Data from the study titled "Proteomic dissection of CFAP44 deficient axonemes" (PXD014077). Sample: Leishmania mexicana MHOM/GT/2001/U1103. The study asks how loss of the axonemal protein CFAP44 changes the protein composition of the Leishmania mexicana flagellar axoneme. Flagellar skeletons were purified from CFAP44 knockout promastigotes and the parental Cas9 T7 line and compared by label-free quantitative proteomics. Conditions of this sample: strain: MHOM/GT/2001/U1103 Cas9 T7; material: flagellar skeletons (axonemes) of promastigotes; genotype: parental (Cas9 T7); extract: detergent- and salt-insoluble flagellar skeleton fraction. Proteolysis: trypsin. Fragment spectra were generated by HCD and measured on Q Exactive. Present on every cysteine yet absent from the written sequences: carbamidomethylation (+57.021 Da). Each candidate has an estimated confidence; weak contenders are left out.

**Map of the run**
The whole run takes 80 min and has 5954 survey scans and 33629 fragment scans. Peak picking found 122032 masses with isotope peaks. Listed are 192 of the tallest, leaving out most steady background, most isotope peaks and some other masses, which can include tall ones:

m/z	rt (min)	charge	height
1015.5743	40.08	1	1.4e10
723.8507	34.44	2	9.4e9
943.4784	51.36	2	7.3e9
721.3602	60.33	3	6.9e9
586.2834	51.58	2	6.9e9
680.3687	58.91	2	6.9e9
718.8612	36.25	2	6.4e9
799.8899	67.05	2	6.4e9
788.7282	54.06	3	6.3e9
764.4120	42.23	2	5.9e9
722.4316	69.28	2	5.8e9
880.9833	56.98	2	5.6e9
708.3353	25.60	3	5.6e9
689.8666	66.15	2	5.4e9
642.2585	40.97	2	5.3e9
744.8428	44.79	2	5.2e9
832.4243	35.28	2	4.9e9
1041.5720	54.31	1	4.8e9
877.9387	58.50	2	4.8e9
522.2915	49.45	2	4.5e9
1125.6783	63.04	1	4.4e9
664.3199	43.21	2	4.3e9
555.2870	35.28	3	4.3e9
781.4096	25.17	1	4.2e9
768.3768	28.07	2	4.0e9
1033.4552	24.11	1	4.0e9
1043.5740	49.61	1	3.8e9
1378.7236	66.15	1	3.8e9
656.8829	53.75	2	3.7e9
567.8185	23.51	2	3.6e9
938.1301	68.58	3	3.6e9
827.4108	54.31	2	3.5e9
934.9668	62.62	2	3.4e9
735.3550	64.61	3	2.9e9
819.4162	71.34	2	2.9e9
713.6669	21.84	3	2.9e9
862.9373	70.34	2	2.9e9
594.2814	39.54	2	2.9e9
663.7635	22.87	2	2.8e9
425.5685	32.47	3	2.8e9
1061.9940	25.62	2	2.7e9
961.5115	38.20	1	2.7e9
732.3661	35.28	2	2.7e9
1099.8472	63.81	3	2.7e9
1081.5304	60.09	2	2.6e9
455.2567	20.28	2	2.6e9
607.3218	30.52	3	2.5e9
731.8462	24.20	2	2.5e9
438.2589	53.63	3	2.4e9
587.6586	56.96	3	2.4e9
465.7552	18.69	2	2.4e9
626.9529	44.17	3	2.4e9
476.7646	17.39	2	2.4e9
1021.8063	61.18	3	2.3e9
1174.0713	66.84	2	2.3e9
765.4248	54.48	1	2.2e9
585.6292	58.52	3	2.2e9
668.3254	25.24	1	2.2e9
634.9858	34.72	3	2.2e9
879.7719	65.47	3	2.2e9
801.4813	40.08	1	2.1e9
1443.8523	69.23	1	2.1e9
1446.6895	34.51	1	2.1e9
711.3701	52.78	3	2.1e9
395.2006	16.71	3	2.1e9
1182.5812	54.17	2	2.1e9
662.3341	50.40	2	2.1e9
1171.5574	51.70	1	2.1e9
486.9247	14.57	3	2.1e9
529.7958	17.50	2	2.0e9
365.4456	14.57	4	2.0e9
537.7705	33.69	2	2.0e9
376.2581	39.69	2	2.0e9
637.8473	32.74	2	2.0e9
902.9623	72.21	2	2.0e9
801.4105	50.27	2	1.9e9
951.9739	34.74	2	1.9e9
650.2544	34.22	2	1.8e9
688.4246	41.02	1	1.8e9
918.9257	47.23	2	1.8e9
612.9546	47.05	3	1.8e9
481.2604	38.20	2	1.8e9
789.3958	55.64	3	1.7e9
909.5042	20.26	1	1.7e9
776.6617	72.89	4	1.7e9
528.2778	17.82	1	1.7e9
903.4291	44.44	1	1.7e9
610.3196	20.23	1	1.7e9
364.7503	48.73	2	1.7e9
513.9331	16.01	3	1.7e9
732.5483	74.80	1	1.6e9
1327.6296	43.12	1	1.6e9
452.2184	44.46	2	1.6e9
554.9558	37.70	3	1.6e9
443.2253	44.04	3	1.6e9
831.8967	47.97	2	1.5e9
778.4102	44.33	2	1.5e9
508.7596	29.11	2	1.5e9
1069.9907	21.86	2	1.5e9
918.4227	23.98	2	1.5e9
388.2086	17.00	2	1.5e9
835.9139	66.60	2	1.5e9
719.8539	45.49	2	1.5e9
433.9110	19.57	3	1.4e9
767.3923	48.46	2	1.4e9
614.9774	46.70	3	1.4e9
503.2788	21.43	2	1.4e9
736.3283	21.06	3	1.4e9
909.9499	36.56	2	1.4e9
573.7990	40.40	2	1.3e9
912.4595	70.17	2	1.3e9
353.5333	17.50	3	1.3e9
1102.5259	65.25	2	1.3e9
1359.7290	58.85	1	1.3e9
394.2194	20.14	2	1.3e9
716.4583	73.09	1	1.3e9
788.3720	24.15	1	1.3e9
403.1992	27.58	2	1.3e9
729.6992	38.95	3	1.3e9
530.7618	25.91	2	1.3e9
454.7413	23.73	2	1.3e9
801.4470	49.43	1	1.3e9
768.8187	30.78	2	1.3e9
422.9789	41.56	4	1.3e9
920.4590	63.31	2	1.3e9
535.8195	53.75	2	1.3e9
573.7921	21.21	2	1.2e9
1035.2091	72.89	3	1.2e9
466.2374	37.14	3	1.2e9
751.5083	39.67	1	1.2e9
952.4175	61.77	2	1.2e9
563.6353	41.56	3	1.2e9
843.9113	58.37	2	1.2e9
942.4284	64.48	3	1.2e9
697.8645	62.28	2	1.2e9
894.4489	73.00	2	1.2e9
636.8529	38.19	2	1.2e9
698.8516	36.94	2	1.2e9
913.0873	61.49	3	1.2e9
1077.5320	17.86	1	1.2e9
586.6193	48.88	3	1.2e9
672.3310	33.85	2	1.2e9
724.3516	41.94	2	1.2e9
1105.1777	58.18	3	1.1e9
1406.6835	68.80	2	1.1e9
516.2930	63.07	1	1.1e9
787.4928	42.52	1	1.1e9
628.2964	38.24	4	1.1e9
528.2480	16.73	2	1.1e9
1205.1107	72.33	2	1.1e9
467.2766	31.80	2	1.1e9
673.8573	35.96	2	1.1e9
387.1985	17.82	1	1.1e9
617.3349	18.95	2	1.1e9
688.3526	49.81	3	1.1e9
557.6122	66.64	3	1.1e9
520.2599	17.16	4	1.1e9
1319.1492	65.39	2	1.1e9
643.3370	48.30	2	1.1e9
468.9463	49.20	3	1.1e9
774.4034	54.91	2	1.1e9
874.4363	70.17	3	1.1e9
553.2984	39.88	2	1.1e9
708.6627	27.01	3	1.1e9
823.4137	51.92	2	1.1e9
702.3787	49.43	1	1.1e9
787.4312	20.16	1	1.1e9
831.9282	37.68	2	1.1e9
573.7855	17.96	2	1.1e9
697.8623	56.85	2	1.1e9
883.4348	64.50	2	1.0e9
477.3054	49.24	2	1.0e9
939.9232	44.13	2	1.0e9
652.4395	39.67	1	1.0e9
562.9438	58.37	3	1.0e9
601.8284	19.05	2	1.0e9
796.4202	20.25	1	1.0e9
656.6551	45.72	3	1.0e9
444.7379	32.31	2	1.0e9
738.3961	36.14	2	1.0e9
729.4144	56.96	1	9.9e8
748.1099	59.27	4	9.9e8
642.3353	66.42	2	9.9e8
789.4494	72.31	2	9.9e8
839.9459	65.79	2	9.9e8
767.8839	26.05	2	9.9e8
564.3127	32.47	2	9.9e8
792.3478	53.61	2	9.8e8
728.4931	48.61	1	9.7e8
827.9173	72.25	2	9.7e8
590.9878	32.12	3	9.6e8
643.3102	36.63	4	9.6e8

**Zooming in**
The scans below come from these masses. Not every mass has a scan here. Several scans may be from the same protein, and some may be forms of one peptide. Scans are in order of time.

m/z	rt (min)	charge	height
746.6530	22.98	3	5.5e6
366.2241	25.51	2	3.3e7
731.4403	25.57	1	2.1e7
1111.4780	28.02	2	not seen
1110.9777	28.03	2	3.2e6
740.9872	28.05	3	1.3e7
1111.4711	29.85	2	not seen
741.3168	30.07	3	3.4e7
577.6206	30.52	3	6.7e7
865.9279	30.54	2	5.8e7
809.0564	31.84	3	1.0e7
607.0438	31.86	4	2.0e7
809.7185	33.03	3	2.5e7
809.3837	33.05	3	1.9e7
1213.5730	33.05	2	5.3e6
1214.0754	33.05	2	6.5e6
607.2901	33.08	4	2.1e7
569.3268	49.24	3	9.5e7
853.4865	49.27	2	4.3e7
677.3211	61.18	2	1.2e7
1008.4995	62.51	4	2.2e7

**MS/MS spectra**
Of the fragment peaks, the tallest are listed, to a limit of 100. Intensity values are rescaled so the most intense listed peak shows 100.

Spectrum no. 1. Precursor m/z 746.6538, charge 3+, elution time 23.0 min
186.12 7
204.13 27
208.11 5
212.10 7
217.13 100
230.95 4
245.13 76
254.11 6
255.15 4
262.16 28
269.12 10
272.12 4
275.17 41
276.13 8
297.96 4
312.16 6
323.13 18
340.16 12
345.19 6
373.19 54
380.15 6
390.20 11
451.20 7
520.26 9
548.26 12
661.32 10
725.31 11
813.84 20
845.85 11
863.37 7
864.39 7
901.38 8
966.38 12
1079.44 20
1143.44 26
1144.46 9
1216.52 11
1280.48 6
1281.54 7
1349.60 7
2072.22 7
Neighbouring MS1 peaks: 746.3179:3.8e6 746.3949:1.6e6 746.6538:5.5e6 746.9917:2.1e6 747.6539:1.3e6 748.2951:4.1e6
Peak assignments: 186.12: y_2-18, 204.13: y_2, 254.11: b_3-18, 269.12: y_5^2, 272.12: b_3, 275.17: y_3, 340.16: internal QPN, 373.19: internal PFQ, 390.20: y_4, 548.26: internal PNGAAH, 661.32: y_7-64, 725.31: y_7, 845.85: y_17^2, 863.37: y_9-64, 901.38: y_18-17^2, 1143.44: y_11, 1280.48: y_12
Best hit: SSPFQPNGAAHTDSDSTM[Oxidation]DAGK at M+1
Probability correct: 90%
Protein: Uncharacterized protein (LMXM_19_0520, E9AS04)

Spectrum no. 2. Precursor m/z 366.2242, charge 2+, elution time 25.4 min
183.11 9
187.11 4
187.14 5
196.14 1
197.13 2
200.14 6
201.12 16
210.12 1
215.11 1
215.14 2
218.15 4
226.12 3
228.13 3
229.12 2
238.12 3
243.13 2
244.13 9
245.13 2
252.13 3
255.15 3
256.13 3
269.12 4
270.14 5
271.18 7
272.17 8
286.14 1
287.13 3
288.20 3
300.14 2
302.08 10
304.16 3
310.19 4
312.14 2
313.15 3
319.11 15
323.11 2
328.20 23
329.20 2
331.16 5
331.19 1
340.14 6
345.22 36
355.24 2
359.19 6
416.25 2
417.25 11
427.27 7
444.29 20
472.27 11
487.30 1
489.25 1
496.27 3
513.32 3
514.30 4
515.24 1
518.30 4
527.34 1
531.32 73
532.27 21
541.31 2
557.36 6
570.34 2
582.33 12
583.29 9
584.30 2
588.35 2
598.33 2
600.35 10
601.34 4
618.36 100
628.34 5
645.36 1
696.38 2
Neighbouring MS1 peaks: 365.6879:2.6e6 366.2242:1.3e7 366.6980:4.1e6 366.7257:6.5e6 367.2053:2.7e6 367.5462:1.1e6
Peak assignments: 183.11: b_2-18, 187.11: internal SV, 201.12: b_2, 226.12: internal SVG-18, 244.13: internal SVG, 270.14: b_3-18, 271.18: y_2-17, 288.20: y_2, 328.20: y_3-17, 331.16: internal SSVG, 345.22: y_3, 427.27: y_4-17, 444.29: y_4, 513.32: y_5-18, 531.32: y_5, 600.35: y_6-18, 618.36: y_6
Best hit: LSSVGLR
Probability correct: 99%
Protein: Uncharacterized protein (LMXM_19_0520, E9AS04)

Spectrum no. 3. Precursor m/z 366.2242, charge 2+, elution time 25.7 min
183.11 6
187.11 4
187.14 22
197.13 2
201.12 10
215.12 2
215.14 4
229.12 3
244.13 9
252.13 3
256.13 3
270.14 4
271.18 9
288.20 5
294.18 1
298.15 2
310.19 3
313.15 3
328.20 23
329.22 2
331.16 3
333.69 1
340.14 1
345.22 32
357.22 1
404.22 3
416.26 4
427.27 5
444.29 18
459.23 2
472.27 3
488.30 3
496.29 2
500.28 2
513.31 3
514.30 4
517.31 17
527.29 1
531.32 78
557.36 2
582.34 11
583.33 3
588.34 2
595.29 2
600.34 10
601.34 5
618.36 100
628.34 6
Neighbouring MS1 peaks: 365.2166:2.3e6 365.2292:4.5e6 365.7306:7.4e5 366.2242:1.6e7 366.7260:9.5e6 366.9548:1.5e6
The same precursor as scan 2 and at about the same time. Shared peaks include scan 2's b_2, y_2, y_3, y_4, y_5 and y_6.
Peak assignments: 183.11: b_2-18, 187.11: internal SV, 201.12: b_2, 244.13: internal SVG, 270.14: b_3-18, 271.18: y_2-17, 288.20: y_2, 328.20: y_3-17, 331.16: internal SSVG, 345.22: y_3, 357.22: precursor-18^2, 427.27: y_4-17, 444.29: y_4, 513.31: y_5-18, 514.30: y_5-17, 531.32: y_5, 600.34: y_6-18, 601.34: y_6-17, 618.36: y_6
Best hit: LSSVGLR
Probability correct: 99%
Protein: Uncharacterized protein (LMXM_19_0520, E9AS04)

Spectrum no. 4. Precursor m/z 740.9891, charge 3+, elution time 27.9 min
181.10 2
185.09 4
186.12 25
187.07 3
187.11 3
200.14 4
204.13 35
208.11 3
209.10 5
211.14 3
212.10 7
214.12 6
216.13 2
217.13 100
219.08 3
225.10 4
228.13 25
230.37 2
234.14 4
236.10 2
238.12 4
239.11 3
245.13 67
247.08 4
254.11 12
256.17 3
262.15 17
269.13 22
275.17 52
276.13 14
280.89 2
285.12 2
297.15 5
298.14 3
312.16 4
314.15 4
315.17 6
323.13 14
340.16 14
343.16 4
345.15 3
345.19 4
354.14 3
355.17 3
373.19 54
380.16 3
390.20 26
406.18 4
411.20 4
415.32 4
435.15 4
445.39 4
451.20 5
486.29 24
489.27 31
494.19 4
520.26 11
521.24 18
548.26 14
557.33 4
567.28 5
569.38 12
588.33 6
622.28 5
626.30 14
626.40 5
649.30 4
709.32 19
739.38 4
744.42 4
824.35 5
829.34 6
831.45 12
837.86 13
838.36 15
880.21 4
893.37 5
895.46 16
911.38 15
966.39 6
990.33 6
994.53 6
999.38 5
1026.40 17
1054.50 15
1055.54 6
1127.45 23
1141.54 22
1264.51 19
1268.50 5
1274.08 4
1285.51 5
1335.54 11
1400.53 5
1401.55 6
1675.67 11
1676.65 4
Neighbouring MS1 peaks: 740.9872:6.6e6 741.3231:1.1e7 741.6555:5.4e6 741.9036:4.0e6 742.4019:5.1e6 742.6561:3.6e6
Peak assignments: 186.12: y_2-18, 187.11: y_2-17, 204.13: y_2, 254.11: b_3-18, 269.13: internal PNG, 275.17: y_3, 340.16: internal QPN, 354.14: internal HTD, 373.19: internal PFQ, 390.20: y_4, 411.20: internal PNGAA, 435.15: internal DSTM, 521.24: y_5, 548.26: internal PNGAAH, 622.28: y_6, 626.30: b_6-18, 709.32: y_7, 824.35: y_8, 829.34: y_17-17^2, 837.86: y_17^2, 838.36: y_17^2 13C, 893.37: y_9-18, 911.38: y_9, 1026.40: y_10, 1127.45: y_11, 1264.51: y_12, 1335.54: y_13
Best hit: SSPFQPNGAAHTDSDSTMDAGK
Probability correct: 99%
Protein: Uncharacterized protein (LMXM_19_0520, E9AS04)

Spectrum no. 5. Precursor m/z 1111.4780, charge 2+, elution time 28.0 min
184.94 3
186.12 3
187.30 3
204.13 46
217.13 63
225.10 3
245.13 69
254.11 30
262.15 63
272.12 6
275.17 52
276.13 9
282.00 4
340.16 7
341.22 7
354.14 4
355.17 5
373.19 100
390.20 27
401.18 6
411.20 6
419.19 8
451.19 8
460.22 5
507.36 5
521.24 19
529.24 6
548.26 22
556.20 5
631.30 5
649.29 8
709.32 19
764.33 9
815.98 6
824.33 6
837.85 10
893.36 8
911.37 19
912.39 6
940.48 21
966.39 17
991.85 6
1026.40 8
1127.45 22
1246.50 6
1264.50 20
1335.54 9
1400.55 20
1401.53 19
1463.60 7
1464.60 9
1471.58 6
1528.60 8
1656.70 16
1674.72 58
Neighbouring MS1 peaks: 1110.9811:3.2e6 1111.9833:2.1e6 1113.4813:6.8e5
Peak assignments: 186.12: y_2-18, 204.13: y_2, 217.13: internal PF-28, 245.13: internal PF, 254.11: b_3-18, 272.12: b_3, 275.17: y_3, 276.13: internal FQ, 340.16: internal QPN, 354.14: internal HTD, 373.19: internal PFQ, 390.20: y_4, 401.18: b_4-18, 411.20: internal PNGAA, 419.19: b_4, 460.22: internal SPFQ, 521.24: y_5, 529.24: b_5-18, 548.26: internal PNGAAH, 709.32: y_7, 824.33: y_8, 837.85: y_17^2, 893.36: y_9-18, 911.37: y_9, 1026.40: y_10, 1127.45: y_11, 1246.50: y_12-18, 1264.50: y_12, 1335.54: y_13, 1463.60: y_15, 1464.60: y_15 13C, 1656.70: y_17-18, 1674.72: y_17
Best hit: SSPFQPNGAAHTDSDSTMDAGK at M+1
Probability correct: 99%
Protein: Uncharacterized protein (LMXM_19_0520, E9AS04)

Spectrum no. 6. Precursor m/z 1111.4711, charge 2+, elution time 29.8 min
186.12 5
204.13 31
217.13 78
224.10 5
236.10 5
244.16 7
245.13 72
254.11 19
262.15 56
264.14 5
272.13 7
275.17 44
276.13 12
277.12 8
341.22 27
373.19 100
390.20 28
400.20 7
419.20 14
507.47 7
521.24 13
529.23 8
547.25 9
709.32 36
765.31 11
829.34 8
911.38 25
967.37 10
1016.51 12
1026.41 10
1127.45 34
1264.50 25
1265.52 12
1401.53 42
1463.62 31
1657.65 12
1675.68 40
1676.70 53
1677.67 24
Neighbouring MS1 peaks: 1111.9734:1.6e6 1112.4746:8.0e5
Compared with scan 4, this peptide measures about 0.98 Da heavier. The peaks in common include scan 4's y_3, y_4, y_5, y_7, y_9, y_10, y_11 and y_12.
Peak assignments: 186.12: y_2-18, 204.13: y_2, 217.13: internal PF-28, 245.13: internal PF, 254.11: b_3-18, 272.13: b_3, 275.17: y_3, 276.13: internal FQ, 373.19: internal PFQ, 390.20: y_4, 419.20: b_4, 521.24: y_5, 529.23: b_5-18, 547.25: b_5, 709.32: y_7, 829.34: y_17-18^2, 911.38: y_9, 1026.41: y_10, 1127.45: y_11, 1264.50: y_12, 1463.62: y_15, 1657.65: y_17-18, 1675.68: y_17, 1676.70: y_17 13C
Best hit: SSPFQPN[Deamidated]GAAHTDSDSTMDAGK
Probability correct: 90%
Protein: Uncharacterized protein (LMXM_19_0520, E9AS04)

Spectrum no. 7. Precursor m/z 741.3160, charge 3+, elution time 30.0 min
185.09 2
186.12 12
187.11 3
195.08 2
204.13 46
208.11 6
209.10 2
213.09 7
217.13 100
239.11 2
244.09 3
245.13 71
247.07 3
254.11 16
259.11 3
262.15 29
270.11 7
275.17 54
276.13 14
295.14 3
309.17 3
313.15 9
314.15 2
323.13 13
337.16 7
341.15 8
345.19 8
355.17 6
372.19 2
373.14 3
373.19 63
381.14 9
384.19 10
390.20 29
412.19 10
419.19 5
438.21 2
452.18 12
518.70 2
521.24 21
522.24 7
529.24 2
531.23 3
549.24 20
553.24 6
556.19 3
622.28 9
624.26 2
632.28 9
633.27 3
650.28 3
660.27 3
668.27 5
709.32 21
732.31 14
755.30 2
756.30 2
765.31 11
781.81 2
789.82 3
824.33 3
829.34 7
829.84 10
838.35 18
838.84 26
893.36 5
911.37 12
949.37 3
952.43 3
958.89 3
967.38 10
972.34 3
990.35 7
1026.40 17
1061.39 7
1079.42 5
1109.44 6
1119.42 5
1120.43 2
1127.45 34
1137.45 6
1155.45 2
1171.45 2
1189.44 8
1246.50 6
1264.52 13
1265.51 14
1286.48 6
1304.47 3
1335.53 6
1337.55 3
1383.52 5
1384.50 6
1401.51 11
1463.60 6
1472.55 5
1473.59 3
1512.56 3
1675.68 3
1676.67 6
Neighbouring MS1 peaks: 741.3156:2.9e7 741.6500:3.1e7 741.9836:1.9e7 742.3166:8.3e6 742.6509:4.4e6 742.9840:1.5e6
The same neutral mass as scan 6, at another charge and at about the same time. The peaks in common include that scan's y_5, y_7, y_9, y_10, y_11, y_12, y_15 and y_17.
Peak assignments: 186.12: y_2-18, 187.11: y_2-17, 204.13: y_2, 244.09: internal N[Deamidated]GA, 254.11: b_3-18, 270.11: internal PN[Deamidated]G, 275.17: y_3, 337.16: internal GAAH, 341.15: internal QPN[Deamidated], 372.19: y_4-18, 373.19: internal PFQ, 390.20: y_4, 412.19: internal PN[Deamidated]GAA, 419.19: b_4, 521.24: y_5, 529.24: b_5-18, 549.24: internal PN[Deamidated]GAAH, 622.28: y_6, 624.26: y_12-17^2, 668.27: y_13^2, 709.32: y_7, 732.31: y_15^2, 789.82: y_16^2, 824.33: y_8, 829.34: y_17-18^2, 829.84: y_17-17^2, 838.35: y_17^2, 838.84: y_17^2 13C, 893.36: y_9-18, 911.37: y_9, 967.38: y_19-17^2, 1026.40: y_10, 1109.44: y_11-18, 1127.45: y_11, 1246.50: y_12-18, 1264.52: y_12, 1335.53: y_13, 1463.60: y_15, 1675.68: y_17
Best hit: SSPFQPN[Deamidated]GAAHTDSDSTMDAGK
Probability correct: 90%
Protein: Uncharacterized protein (LMXM_19_0520, E9AS04)

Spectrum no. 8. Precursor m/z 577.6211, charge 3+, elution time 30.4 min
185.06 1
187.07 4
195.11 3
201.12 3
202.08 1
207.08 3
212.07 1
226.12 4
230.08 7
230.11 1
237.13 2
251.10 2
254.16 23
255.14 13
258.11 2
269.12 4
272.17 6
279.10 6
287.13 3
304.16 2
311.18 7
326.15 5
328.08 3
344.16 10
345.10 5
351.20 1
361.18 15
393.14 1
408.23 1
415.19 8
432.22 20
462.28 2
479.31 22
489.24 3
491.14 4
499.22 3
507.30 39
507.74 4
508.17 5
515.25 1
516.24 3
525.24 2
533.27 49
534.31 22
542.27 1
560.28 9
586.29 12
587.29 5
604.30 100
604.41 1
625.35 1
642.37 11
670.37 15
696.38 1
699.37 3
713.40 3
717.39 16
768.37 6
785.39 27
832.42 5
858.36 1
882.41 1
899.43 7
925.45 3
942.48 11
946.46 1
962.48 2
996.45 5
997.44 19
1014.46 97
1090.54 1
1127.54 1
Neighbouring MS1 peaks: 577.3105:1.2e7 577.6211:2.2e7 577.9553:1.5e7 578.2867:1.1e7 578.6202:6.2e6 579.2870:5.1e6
Peak assignments: 187.07: internal GE, 202.08: internal DN-28, 230.08: internal DN, 230.11: internal TAG, 237.13: b_2-17, 251.10: internal YD-28, 254.16: b_2, 258.11: internal AGE, 279.10: internal YD, 287.13: y_2-17, 304.16: y_2, 311.18: b_3, 344.16: y_3-17, 345.10: internal DND, 351.20: internal PGPV, 361.18: y_3, 393.14: internal YDN, 408.23: b_4, 415.19: y_4-17, 432.22: y_4, 479.31: a_5, 499.22: b_9-17^2, 507.30: b_5, 507.74: b_9^2, 508.17: internal YDND, 515.25: y_5-18, 516.24: y_5-17, 533.27: y_5, 586.29: y_6-18, 604.30: y_6, 642.37: a_6, 670.37: b_6, 699.37: y_7-18, 717.39: y_7, 768.37: b_7-17, 785.39: b_7, 832.42: y_8, 882.41: b_8-17, 899.43: b_8, 946.46: y_9, 996.45: b_9-18, 997.44: b_9-17, 1014.46: b_9, 1127.54: b_10
Best hit: RPGPVYDNDIATAGER
Probability correct: 99%
Protein: Uncharacterized protein (LMXM_19_0520, E9AS04)

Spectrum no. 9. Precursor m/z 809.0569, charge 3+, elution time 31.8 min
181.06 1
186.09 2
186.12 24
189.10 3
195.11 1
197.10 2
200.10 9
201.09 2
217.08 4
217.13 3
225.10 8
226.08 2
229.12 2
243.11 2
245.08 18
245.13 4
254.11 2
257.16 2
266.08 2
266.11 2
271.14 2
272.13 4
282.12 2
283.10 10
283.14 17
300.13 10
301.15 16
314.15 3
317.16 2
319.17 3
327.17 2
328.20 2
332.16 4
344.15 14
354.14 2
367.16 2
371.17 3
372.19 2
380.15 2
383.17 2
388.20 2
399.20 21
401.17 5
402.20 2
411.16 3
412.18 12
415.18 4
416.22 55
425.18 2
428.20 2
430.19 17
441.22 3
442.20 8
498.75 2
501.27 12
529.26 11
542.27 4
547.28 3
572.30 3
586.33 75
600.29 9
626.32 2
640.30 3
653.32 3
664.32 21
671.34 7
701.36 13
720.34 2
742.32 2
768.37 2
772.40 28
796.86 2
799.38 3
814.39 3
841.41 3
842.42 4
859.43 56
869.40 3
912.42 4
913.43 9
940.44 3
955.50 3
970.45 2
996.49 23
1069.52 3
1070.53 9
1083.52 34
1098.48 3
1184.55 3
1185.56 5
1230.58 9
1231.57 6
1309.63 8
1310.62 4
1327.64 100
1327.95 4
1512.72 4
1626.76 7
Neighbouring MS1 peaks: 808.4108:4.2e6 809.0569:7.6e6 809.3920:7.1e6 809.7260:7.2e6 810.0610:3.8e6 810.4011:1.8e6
Peak assignments: 186.09: internal GQ, 186.12: b_2, 197.10: internal SH-28, 200.10: y_4-17^2, 217.08: internal DE-28, 225.10: internal SH, 229.12: internal EV, 243.11: internal QN, 245.08: internal DE, 245.13: y_2-17, 271.14: internal AAQ, 283.14: b_3-18, 300.13: internal QNG, 301.15: b_3, 314.15: internal AQN, 319.17: y_3, 327.17: b_7-18^2, 332.16: internal PFS, 344.15: internal DEV, 371.17: internal AQNG, 383.17: internal SHSA, 399.20: y_4-17, 402.20: a_4, 411.16: internal HSAD, 412.18: b_4-18, 415.18: internal DEVA, 416.22: y_4, 430.19: b_4, 498.75: y_10^2, 501.27: a_5, 529.26: b_5, 542.27: y_11^2, 586.33: y_6, 600.29: b_6, 653.32: b_7-18, 664.32: y_13^2, 671.34: b_7, 701.36: y_7, 772.40: y_8, 799.38: b_8, 841.41: y_9-18, 859.43: y_9, 869.40: y_17-17^2, 913.43: b_9, 940.44: y_19-17^2, 970.45: b_10, 996.49: y_10, 1083.52: y_11, 1184.55: y_23^2, 1230.58: y_12, 1309.63: y_13-18, 1310.62: y_13-17, 1327.64: y_13, 1512.72: y_15, 1626.76: y_16
Best hit: GKDEVAAQNGQPFSHSADGLPGSR
Probability correct: 99%
Protein: Uncharacterized protein (LMXM_19_0520, E9AS04)

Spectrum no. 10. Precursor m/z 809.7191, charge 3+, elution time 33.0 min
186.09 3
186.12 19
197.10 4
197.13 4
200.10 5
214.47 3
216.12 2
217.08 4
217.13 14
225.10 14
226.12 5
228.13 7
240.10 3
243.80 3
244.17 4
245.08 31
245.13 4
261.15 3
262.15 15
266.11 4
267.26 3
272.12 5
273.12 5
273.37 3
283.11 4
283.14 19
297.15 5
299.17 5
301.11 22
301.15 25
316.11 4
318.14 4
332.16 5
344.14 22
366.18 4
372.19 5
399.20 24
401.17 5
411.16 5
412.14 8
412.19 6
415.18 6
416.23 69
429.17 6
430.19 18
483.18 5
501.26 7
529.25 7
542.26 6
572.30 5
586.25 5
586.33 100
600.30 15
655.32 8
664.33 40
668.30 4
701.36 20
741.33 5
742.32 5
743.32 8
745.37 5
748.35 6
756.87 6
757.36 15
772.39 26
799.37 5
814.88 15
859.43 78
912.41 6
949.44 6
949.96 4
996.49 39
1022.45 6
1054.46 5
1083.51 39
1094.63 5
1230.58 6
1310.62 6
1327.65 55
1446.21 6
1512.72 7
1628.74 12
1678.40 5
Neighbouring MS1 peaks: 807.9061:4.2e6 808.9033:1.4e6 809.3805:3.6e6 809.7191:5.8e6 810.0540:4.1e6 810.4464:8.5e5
Peak assignments: 186.09: internal GQ, 186.12: b_2, 197.10: internal SH-28, 200.10: y_4-17^2, 217.08: internal DE-28, 225.10: internal SH, 226.12: internal QP, 245.08: internal DE, 245.13: y_2-17, 262.15: y_2, 283.14: b_3-18, 301.11: internal QN[Deamidated]G, 301.15: b_3, 332.16: internal PFS, 344.14: internal DEV, 399.20: y_4-17, 411.16: internal HSAD, 415.18: internal DEVA, 416.23: y_4, 429.17: internal QN[Deamidated]GQ, 430.19: b_4, 529.25: b_5, 542.26: y_11^2, 586.33: y_6, 600.30: b_6, 655.32: y_13-18^2, 664.33: y_13^2, 701.36: y_7, 748.35: y_15-17^2, 756.87: y_15^2, 772.39: y_8, 859.43: y_9, 949.44: y_19^2, 996.49: y_10, 1083.51: y_11, 1230.58: y_12, 1310.62: y_13-17, 1327.65: y_13, 1512.72: y_15
Best hit: GKDEVAAQN[Deamidated]GQPFSHSADGLPGSR at M+1
Probability correct: 85%
Protein: Uncharacterized protein (LMXM_19_0520, E9AS04)

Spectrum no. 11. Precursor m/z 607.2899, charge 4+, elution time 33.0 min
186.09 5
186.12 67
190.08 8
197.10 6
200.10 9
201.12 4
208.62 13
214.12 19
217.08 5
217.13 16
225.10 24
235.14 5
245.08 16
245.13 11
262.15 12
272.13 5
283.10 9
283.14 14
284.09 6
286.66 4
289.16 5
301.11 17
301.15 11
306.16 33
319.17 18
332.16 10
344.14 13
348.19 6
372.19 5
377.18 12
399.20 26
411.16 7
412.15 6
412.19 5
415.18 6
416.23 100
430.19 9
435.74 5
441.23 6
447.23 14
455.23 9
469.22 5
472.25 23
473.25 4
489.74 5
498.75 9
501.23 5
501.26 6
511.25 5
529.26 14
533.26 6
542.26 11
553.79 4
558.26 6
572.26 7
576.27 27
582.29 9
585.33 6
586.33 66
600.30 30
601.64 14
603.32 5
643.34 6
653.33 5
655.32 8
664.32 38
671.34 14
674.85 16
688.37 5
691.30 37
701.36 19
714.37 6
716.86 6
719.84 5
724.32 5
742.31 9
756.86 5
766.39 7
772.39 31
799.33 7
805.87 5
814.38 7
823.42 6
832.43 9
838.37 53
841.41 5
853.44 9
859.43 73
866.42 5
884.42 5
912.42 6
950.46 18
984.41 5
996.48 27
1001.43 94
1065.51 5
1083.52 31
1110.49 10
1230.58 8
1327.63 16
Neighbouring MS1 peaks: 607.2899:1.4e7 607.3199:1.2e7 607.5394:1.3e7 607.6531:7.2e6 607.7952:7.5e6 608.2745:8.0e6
Compared with scan 9, the neutral mass is about 0.98 Da heavier. Recurring here: scan 9's y_9, y_10, y_10^2, y_11, y_11^2, y_12, y_13 and y_13^2.
Peak assignments: 186.09: internal GQ, 186.12: b_2, 197.10: internal SH-28, 200.10: y_4-17^2, 208.62: y_4^2, 217.08: internal DE-28, 217.13: internal PF-28, 225.10: internal SH, 245.08: internal DE, 245.13: internal PF, 262.15: y_2, 283.14: b_3-18, 301.11: internal QN[Deamidated]G, 301.15: b_3, 319.17: y_3, 332.16: internal PFS, 344.14: internal DEV, 399.20: y_4-17, 411.16: internal HSAD, 412.19: b_4-18, 415.18: internal DEVA, 416.23: y_4, 430.19: b_4, 469.22: internal PFSH, 489.74: y_10-18^2, 498.75: y_10^2, 511.25: b_5-18, 533.26: y_11-18^2, 542.26: y_11^2, 582.29: b_6-18, 586.33: y_6, 600.30: b_6, 653.33: b_7-18, 655.32: y_13-18^2, 664.32: y_13^2, 671.34: b_7, 701.36: y_7, 719.84: y_14-17^2, 756.86: y_15^2, 772.39: y_8, 805.87: y_16-17^2, 814.38: y_16^2, 841.41: y_9-18, 859.43: y_9, 996.48: y_10, 1065.51: y_11-18, 1083.52: y_11, 1230.58: y_12, 1327.63: y_13
Best hit: GKDEVAAQN[Deamidated]GQPFSHSADGLPGSR
Probability correct: 90%
Protein: Uncharacterized protein (LMXM_19_0520, E9AS04)

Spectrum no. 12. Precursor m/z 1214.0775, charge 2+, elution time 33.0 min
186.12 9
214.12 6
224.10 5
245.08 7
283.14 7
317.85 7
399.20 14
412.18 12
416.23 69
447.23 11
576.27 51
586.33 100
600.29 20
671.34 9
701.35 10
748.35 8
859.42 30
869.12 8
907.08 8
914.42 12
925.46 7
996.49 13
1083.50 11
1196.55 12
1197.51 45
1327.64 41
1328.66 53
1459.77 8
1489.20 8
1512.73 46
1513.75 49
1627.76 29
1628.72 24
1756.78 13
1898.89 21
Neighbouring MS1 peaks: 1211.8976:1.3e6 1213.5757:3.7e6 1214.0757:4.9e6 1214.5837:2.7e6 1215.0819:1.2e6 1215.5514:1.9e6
Peak assignments: 186.12: b_2, 245.08: internal DE, 283.14: b_3-18, 399.20: y_4-17, 412.18: b_4-18, 416.23: y_4, 586.33: y_6, 600.29: b_6, 671.34: b_7, 701.35: y_7, 748.35: y_15-17^2, 859.42: y_9, 914.42: b_9, 996.49: y_10, 1083.50: y_11, 1196.55: b_12, 1327.64: y_13, 1512.73: y_15, 1627.76: y_16
Best hit: GKDEVAAQN[Deamidated]GQPFSHSADGLPGSR at M+1
Probability correct: 90%
Protein: Uncharacterized protein (LMXM_19_0520, E9AS04)

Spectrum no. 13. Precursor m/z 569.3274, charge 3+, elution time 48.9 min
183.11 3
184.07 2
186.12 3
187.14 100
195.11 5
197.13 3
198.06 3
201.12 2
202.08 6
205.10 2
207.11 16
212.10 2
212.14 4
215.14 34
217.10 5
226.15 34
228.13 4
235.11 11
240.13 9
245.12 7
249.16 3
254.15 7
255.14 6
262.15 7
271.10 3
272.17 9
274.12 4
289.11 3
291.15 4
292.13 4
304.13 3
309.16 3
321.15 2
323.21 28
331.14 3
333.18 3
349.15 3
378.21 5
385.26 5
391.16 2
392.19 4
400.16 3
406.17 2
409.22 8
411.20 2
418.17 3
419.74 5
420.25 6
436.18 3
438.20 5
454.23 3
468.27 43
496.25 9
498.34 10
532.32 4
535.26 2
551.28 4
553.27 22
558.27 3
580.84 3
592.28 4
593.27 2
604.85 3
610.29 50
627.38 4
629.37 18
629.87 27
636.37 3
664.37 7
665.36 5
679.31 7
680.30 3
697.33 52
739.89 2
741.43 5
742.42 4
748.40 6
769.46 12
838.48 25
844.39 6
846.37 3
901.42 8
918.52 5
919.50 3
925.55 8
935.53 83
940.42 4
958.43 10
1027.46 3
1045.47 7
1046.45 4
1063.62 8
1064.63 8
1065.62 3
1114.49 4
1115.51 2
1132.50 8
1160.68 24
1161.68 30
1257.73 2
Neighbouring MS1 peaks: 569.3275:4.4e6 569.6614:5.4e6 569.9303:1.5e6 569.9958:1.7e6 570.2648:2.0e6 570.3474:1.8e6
Peak assignments: 187.14: a_2, 195.11: internal PP, 197.13: b_2-18, 207.11: internal YA-28, 212.10: internal PN, 215.14: b_2, 226.15: internal PK, 235.11: internal YA, 255.14: y_2-17, 272.17: y_2, 309.16: internal PPN, 323.21: internal PPK, 385.26: y_3, 419.74: y_7^2, 438.20: internal PPNE, 454.23: internal PNEL, 468.27: y_8^2, 498.34: y_4, 532.32: y_9^2, 551.28: internal PPNEL, 580.84: y_10^2, 627.38: y_5, 629.37: y_11^2, 629.87: y_11^2 13C, 664.37: internal PPNELL, 741.43: y_6, 838.48: y_7, 935.53: y_8, 1063.62: y_9, 1064.63: y_9 13C, 1160.68: y_10, 1161.68: y_10 13C, 1257.73: y_11
Best hit: TLYAPPKPPNELLPR
Probability correct: 99%
Protein: Uncharacterized protein (LMXM_19_0520, E9AS04)
Likely co-fragmented peptide: GSLGGGFSSGGFSGGSFSR (3+), giving 262.15: y_2, 409.22: y_3, 496.25: y_4, 553.27: y_5, 610.29: y_6, 697.33: y_7, 844.39: y_8, 901.42: y_9, 958.43: y_10, 1045.47: y_11, 1132.50: y_12

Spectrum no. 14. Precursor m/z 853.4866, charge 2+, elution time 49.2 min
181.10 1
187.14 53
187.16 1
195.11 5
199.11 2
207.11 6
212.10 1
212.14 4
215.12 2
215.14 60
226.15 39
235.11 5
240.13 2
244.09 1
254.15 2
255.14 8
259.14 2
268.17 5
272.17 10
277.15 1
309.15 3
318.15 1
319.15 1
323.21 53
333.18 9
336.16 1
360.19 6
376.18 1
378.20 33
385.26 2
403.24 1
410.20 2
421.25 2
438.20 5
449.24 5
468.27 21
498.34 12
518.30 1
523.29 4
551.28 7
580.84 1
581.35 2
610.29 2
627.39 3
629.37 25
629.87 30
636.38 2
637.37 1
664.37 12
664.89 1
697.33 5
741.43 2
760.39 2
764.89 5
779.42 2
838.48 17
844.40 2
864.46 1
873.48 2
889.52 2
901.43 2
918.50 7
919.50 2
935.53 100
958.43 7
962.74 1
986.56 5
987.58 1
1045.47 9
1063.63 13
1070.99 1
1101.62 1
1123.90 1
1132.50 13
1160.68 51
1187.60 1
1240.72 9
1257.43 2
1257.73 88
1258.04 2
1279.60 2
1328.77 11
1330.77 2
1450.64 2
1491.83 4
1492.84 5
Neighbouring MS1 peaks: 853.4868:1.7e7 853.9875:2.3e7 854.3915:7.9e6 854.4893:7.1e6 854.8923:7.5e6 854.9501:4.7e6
The same neutral mass as scan 13, at another charge and at about the same time. The peaks in common include scan 13's y_6, y_7, y_8, y_8^2, y_9, y_10, y_11 and y_11^2.
Peak assignments: 187.14: a_2, 195.11: internal PP, 207.11: internal YA-28, 212.10: internal PN, 215.14: b_2, 226.15: internal PK, 235.11: internal YA, 244.09: internal NE, 255.14: y_2-17, 272.17: y_2, 277.15: internal LY, 309.15: internal PPN, 323.21: internal PPK, 360.19: b_3-18, 378.20: b_3, 385.26: y_3, 421.25: a_4, 438.20: internal PPNE, 449.24: b_4, 468.27: y_8^2, 498.34: y_4, 551.28: internal PPNEL, 627.39: y_5, 629.37: y_11^2, 629.87: y_11^2 13C, 664.37: internal PPNELL, 664.89: y_12^2, 741.43: y_6, 838.48: y_7, 918.50: y_8-17, 935.53: y_8, 1063.63: y_9, 1160.68: y_10, 1240.72: y_11-17, 1257.73: y_11, 1328.77: y_12, 1491.83: y_13, 1492.84: y_13 13C
Best hit: TLYAPPKPPNELLPR
Probability correct: 99%
Protein: Uncharacterized protein (LMXM_19_0520, E9AS04)
Likely co-fragmented peptide: GSLGGGFSSGGFSGGSFSR (2+), giving 610.29: y_6, 697.33: y_7, 844.40: y_8, 1045.47: y_11, 1132.50: y_12, 1450.64: y_16

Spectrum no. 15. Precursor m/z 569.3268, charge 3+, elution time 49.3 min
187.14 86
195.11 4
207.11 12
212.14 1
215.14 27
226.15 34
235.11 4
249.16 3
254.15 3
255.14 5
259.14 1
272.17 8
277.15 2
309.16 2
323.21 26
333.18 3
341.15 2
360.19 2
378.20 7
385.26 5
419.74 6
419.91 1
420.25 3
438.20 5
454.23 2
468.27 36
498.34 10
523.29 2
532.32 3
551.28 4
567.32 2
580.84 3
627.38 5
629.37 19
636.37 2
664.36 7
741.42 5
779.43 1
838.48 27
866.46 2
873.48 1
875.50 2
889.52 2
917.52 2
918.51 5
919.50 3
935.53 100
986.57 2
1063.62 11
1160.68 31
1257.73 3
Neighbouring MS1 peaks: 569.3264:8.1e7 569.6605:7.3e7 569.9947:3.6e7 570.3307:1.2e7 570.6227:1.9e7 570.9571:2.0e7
The same neutral mass as scan 14, at another charge and at about the same time. Shared peaks include scan 14's y_6, y_7, y_8, y_8^2, y_9, y_10, y_11 and y_11^2.
Peak assignments: 187.14: a_2, 195.11: internal PP, 207.11: internal YA-28, 215.14: b_2, 226.15: internal PK, 235.11: internal YA, 249.16: internal LY-28, 255.14: y_2-17, 272.17: y_2, 277.15: internal LY, 309.16: internal PPN, 323.21: internal PPK, 341.15: internal PNE, 360.19: b_3-18, 378.20: b_3, 385.26: y_3, 419.74: y_7^2, 438.20: internal PPNE, 454.23: internal PNEL, 468.27: y_8^2, 498.34: y_4, 532.32: y_9^2, 551.28: internal PPNEL, 567.32: internal PNELL, 580.84: y_10^2, 627.38: y_5, 629.37: y_11^2, 664.36: internal PPNELL, 741.42: y_6, 838.48: y_7, 917.52: y_8-18, 918.51: y_8-17, 935.53: y_8, 1063.62: y_9, 1160.68: y_10, 1257.73: y_11
Best hit: TLYAPPKPPNELLPR
Probability correct: 99%
Protein: Uncharacterized protein (LMXM_19_0520, E9AS04)

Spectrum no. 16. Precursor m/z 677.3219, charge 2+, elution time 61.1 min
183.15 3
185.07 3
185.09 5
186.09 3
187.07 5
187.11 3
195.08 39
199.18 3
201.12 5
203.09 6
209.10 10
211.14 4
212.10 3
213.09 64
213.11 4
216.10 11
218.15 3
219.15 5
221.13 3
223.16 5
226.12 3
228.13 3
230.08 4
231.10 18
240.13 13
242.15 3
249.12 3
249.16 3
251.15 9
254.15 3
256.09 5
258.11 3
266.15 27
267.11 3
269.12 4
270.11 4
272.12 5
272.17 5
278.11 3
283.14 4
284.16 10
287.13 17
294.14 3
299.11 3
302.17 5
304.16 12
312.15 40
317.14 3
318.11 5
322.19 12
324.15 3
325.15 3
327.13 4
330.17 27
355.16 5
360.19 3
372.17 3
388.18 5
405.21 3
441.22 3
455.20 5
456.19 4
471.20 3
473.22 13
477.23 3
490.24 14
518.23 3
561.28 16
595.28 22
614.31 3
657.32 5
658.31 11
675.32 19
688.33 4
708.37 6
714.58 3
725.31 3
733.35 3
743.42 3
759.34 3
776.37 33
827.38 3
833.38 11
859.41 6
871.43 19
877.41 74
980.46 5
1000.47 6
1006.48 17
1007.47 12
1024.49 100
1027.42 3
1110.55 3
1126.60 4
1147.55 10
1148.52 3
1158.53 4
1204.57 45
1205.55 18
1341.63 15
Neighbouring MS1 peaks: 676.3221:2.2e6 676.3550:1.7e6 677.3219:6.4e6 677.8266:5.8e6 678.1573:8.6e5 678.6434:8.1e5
Peak assignments: 186.09: internal NA, 201.12: internal TV, 213.09: b_2-18, 216.10: internal TN, 221.13: internal FT-28, 231.10: b_2, 249.12: internal FT, 287.13: y_2-17, 302.17: a_3, 304.16: y_2, 312.15: b_3-18, 317.14: internal TTN, 330.17: b_3, 372.17: internal NAW, 388.18: internal TTNA, 473.22: y_3-17, 477.23: b_4, 490.24: y_3, 561.28: y_4, 657.32: y_5-18, 675.32: y_5, 759.34: y_6-17, 776.37: y_6, 859.41: y_7-18, 877.41: y_7, 1006.48: y_8-18, 1007.47: y_8-17, 1024.49: y_8
Best hit: [Acetyl]-STVFTTNAWER
Probability correct: 90%
Protein: Uncharacterized protein (LMXM_19_0520, E9AS04)

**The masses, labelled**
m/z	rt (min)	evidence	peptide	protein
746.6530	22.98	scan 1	SSPFQPNGAAHTDSDSTM[Oxidation]DAGK at M+1	Uncharacterized protein (E9AS04)
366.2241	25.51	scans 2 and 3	LSSVGLR	Uncharacterized protein (E9AS04)
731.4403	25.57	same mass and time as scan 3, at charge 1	LSSVGLR	Uncharacterized protein (E9AS04)
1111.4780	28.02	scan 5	SSPFQPNGAAHTDSDSTMDAGK at M+1	Uncharacterized protein (E9AS04)
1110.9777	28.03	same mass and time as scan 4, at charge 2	SSPFQPNGAAHTDSDSTMDAGK	Uncharacterized protein (E9AS04)
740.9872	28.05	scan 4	SSPFQPNGAAHTDSDSTMDAGK	Uncharacterized protein (E9AS04)
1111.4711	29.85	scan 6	SSPFQPN[Deamidated]GAAHTDSDSTMDAGK	Uncharacterized protein (E9AS04)
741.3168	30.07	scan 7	SSPFQPN[Deamidated]GAAHTDSDSTMDAGK	Uncharacterized protein (E9AS04)
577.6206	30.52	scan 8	RPGPVYDNDIATAGER	Uncharacterized protein (E9AS04)
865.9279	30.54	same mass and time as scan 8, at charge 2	RPGPVYDNDIATAGER	Uncharacterized protein (E9AS04)
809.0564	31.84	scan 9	GKDEVAAQNGQPFSHSADGLPGSR	Uncharacterized protein (E9AS04)
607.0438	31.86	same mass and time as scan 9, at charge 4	GKDEVAAQNGQPFSHSADGLPGSR	Uncharacterized protein (E9AS04)
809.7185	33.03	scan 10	GKDEVAAQN[Deamidated]GQPFSHSADGLPGSR at M+1	Uncharacterized protein (E9AS04)
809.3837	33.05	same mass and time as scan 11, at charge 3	GKDEVAAQN[Deamidated]GQPFSHSADGLPGSR	Uncharacterized protein (E9AS04)
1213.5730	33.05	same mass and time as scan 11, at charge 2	GKDEVAAQN[Deamidated]GQPFSHSADGLPGSR	Uncharacterized protein (E9AS04)
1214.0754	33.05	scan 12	GKDEVAAQN[Deamidated]GQPFSHSADGLPGSR at M+1	Uncharacterized protein (E9AS04)
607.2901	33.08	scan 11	GKDEVAAQN[Deamidated]GQPFSHSADGLPGSR	Uncharacterized protein (E9AS04)
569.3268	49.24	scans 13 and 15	TLYAPPKPPNELLPR	Uncharacterized protein (E9AS04)
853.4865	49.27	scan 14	TLYAPPKPPNELLPR	Uncharacterized protein (E9AS04)
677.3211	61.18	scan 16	[Acetyl]-STVFTTNAWER	Uncharacterized protein (E9AS04)
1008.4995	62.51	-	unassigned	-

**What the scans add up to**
- Scans 1, 2, 3, 4, 5, 6, 7, 8, 9, 10, 11, 12, 13, 14, 15 and 16: 6 peptides of Uncharacterized protein (LMXM_19_0520, E9AS04). These scans cover residues 2-41, 45-68, 122-136 and 142-157 of its 569 residues.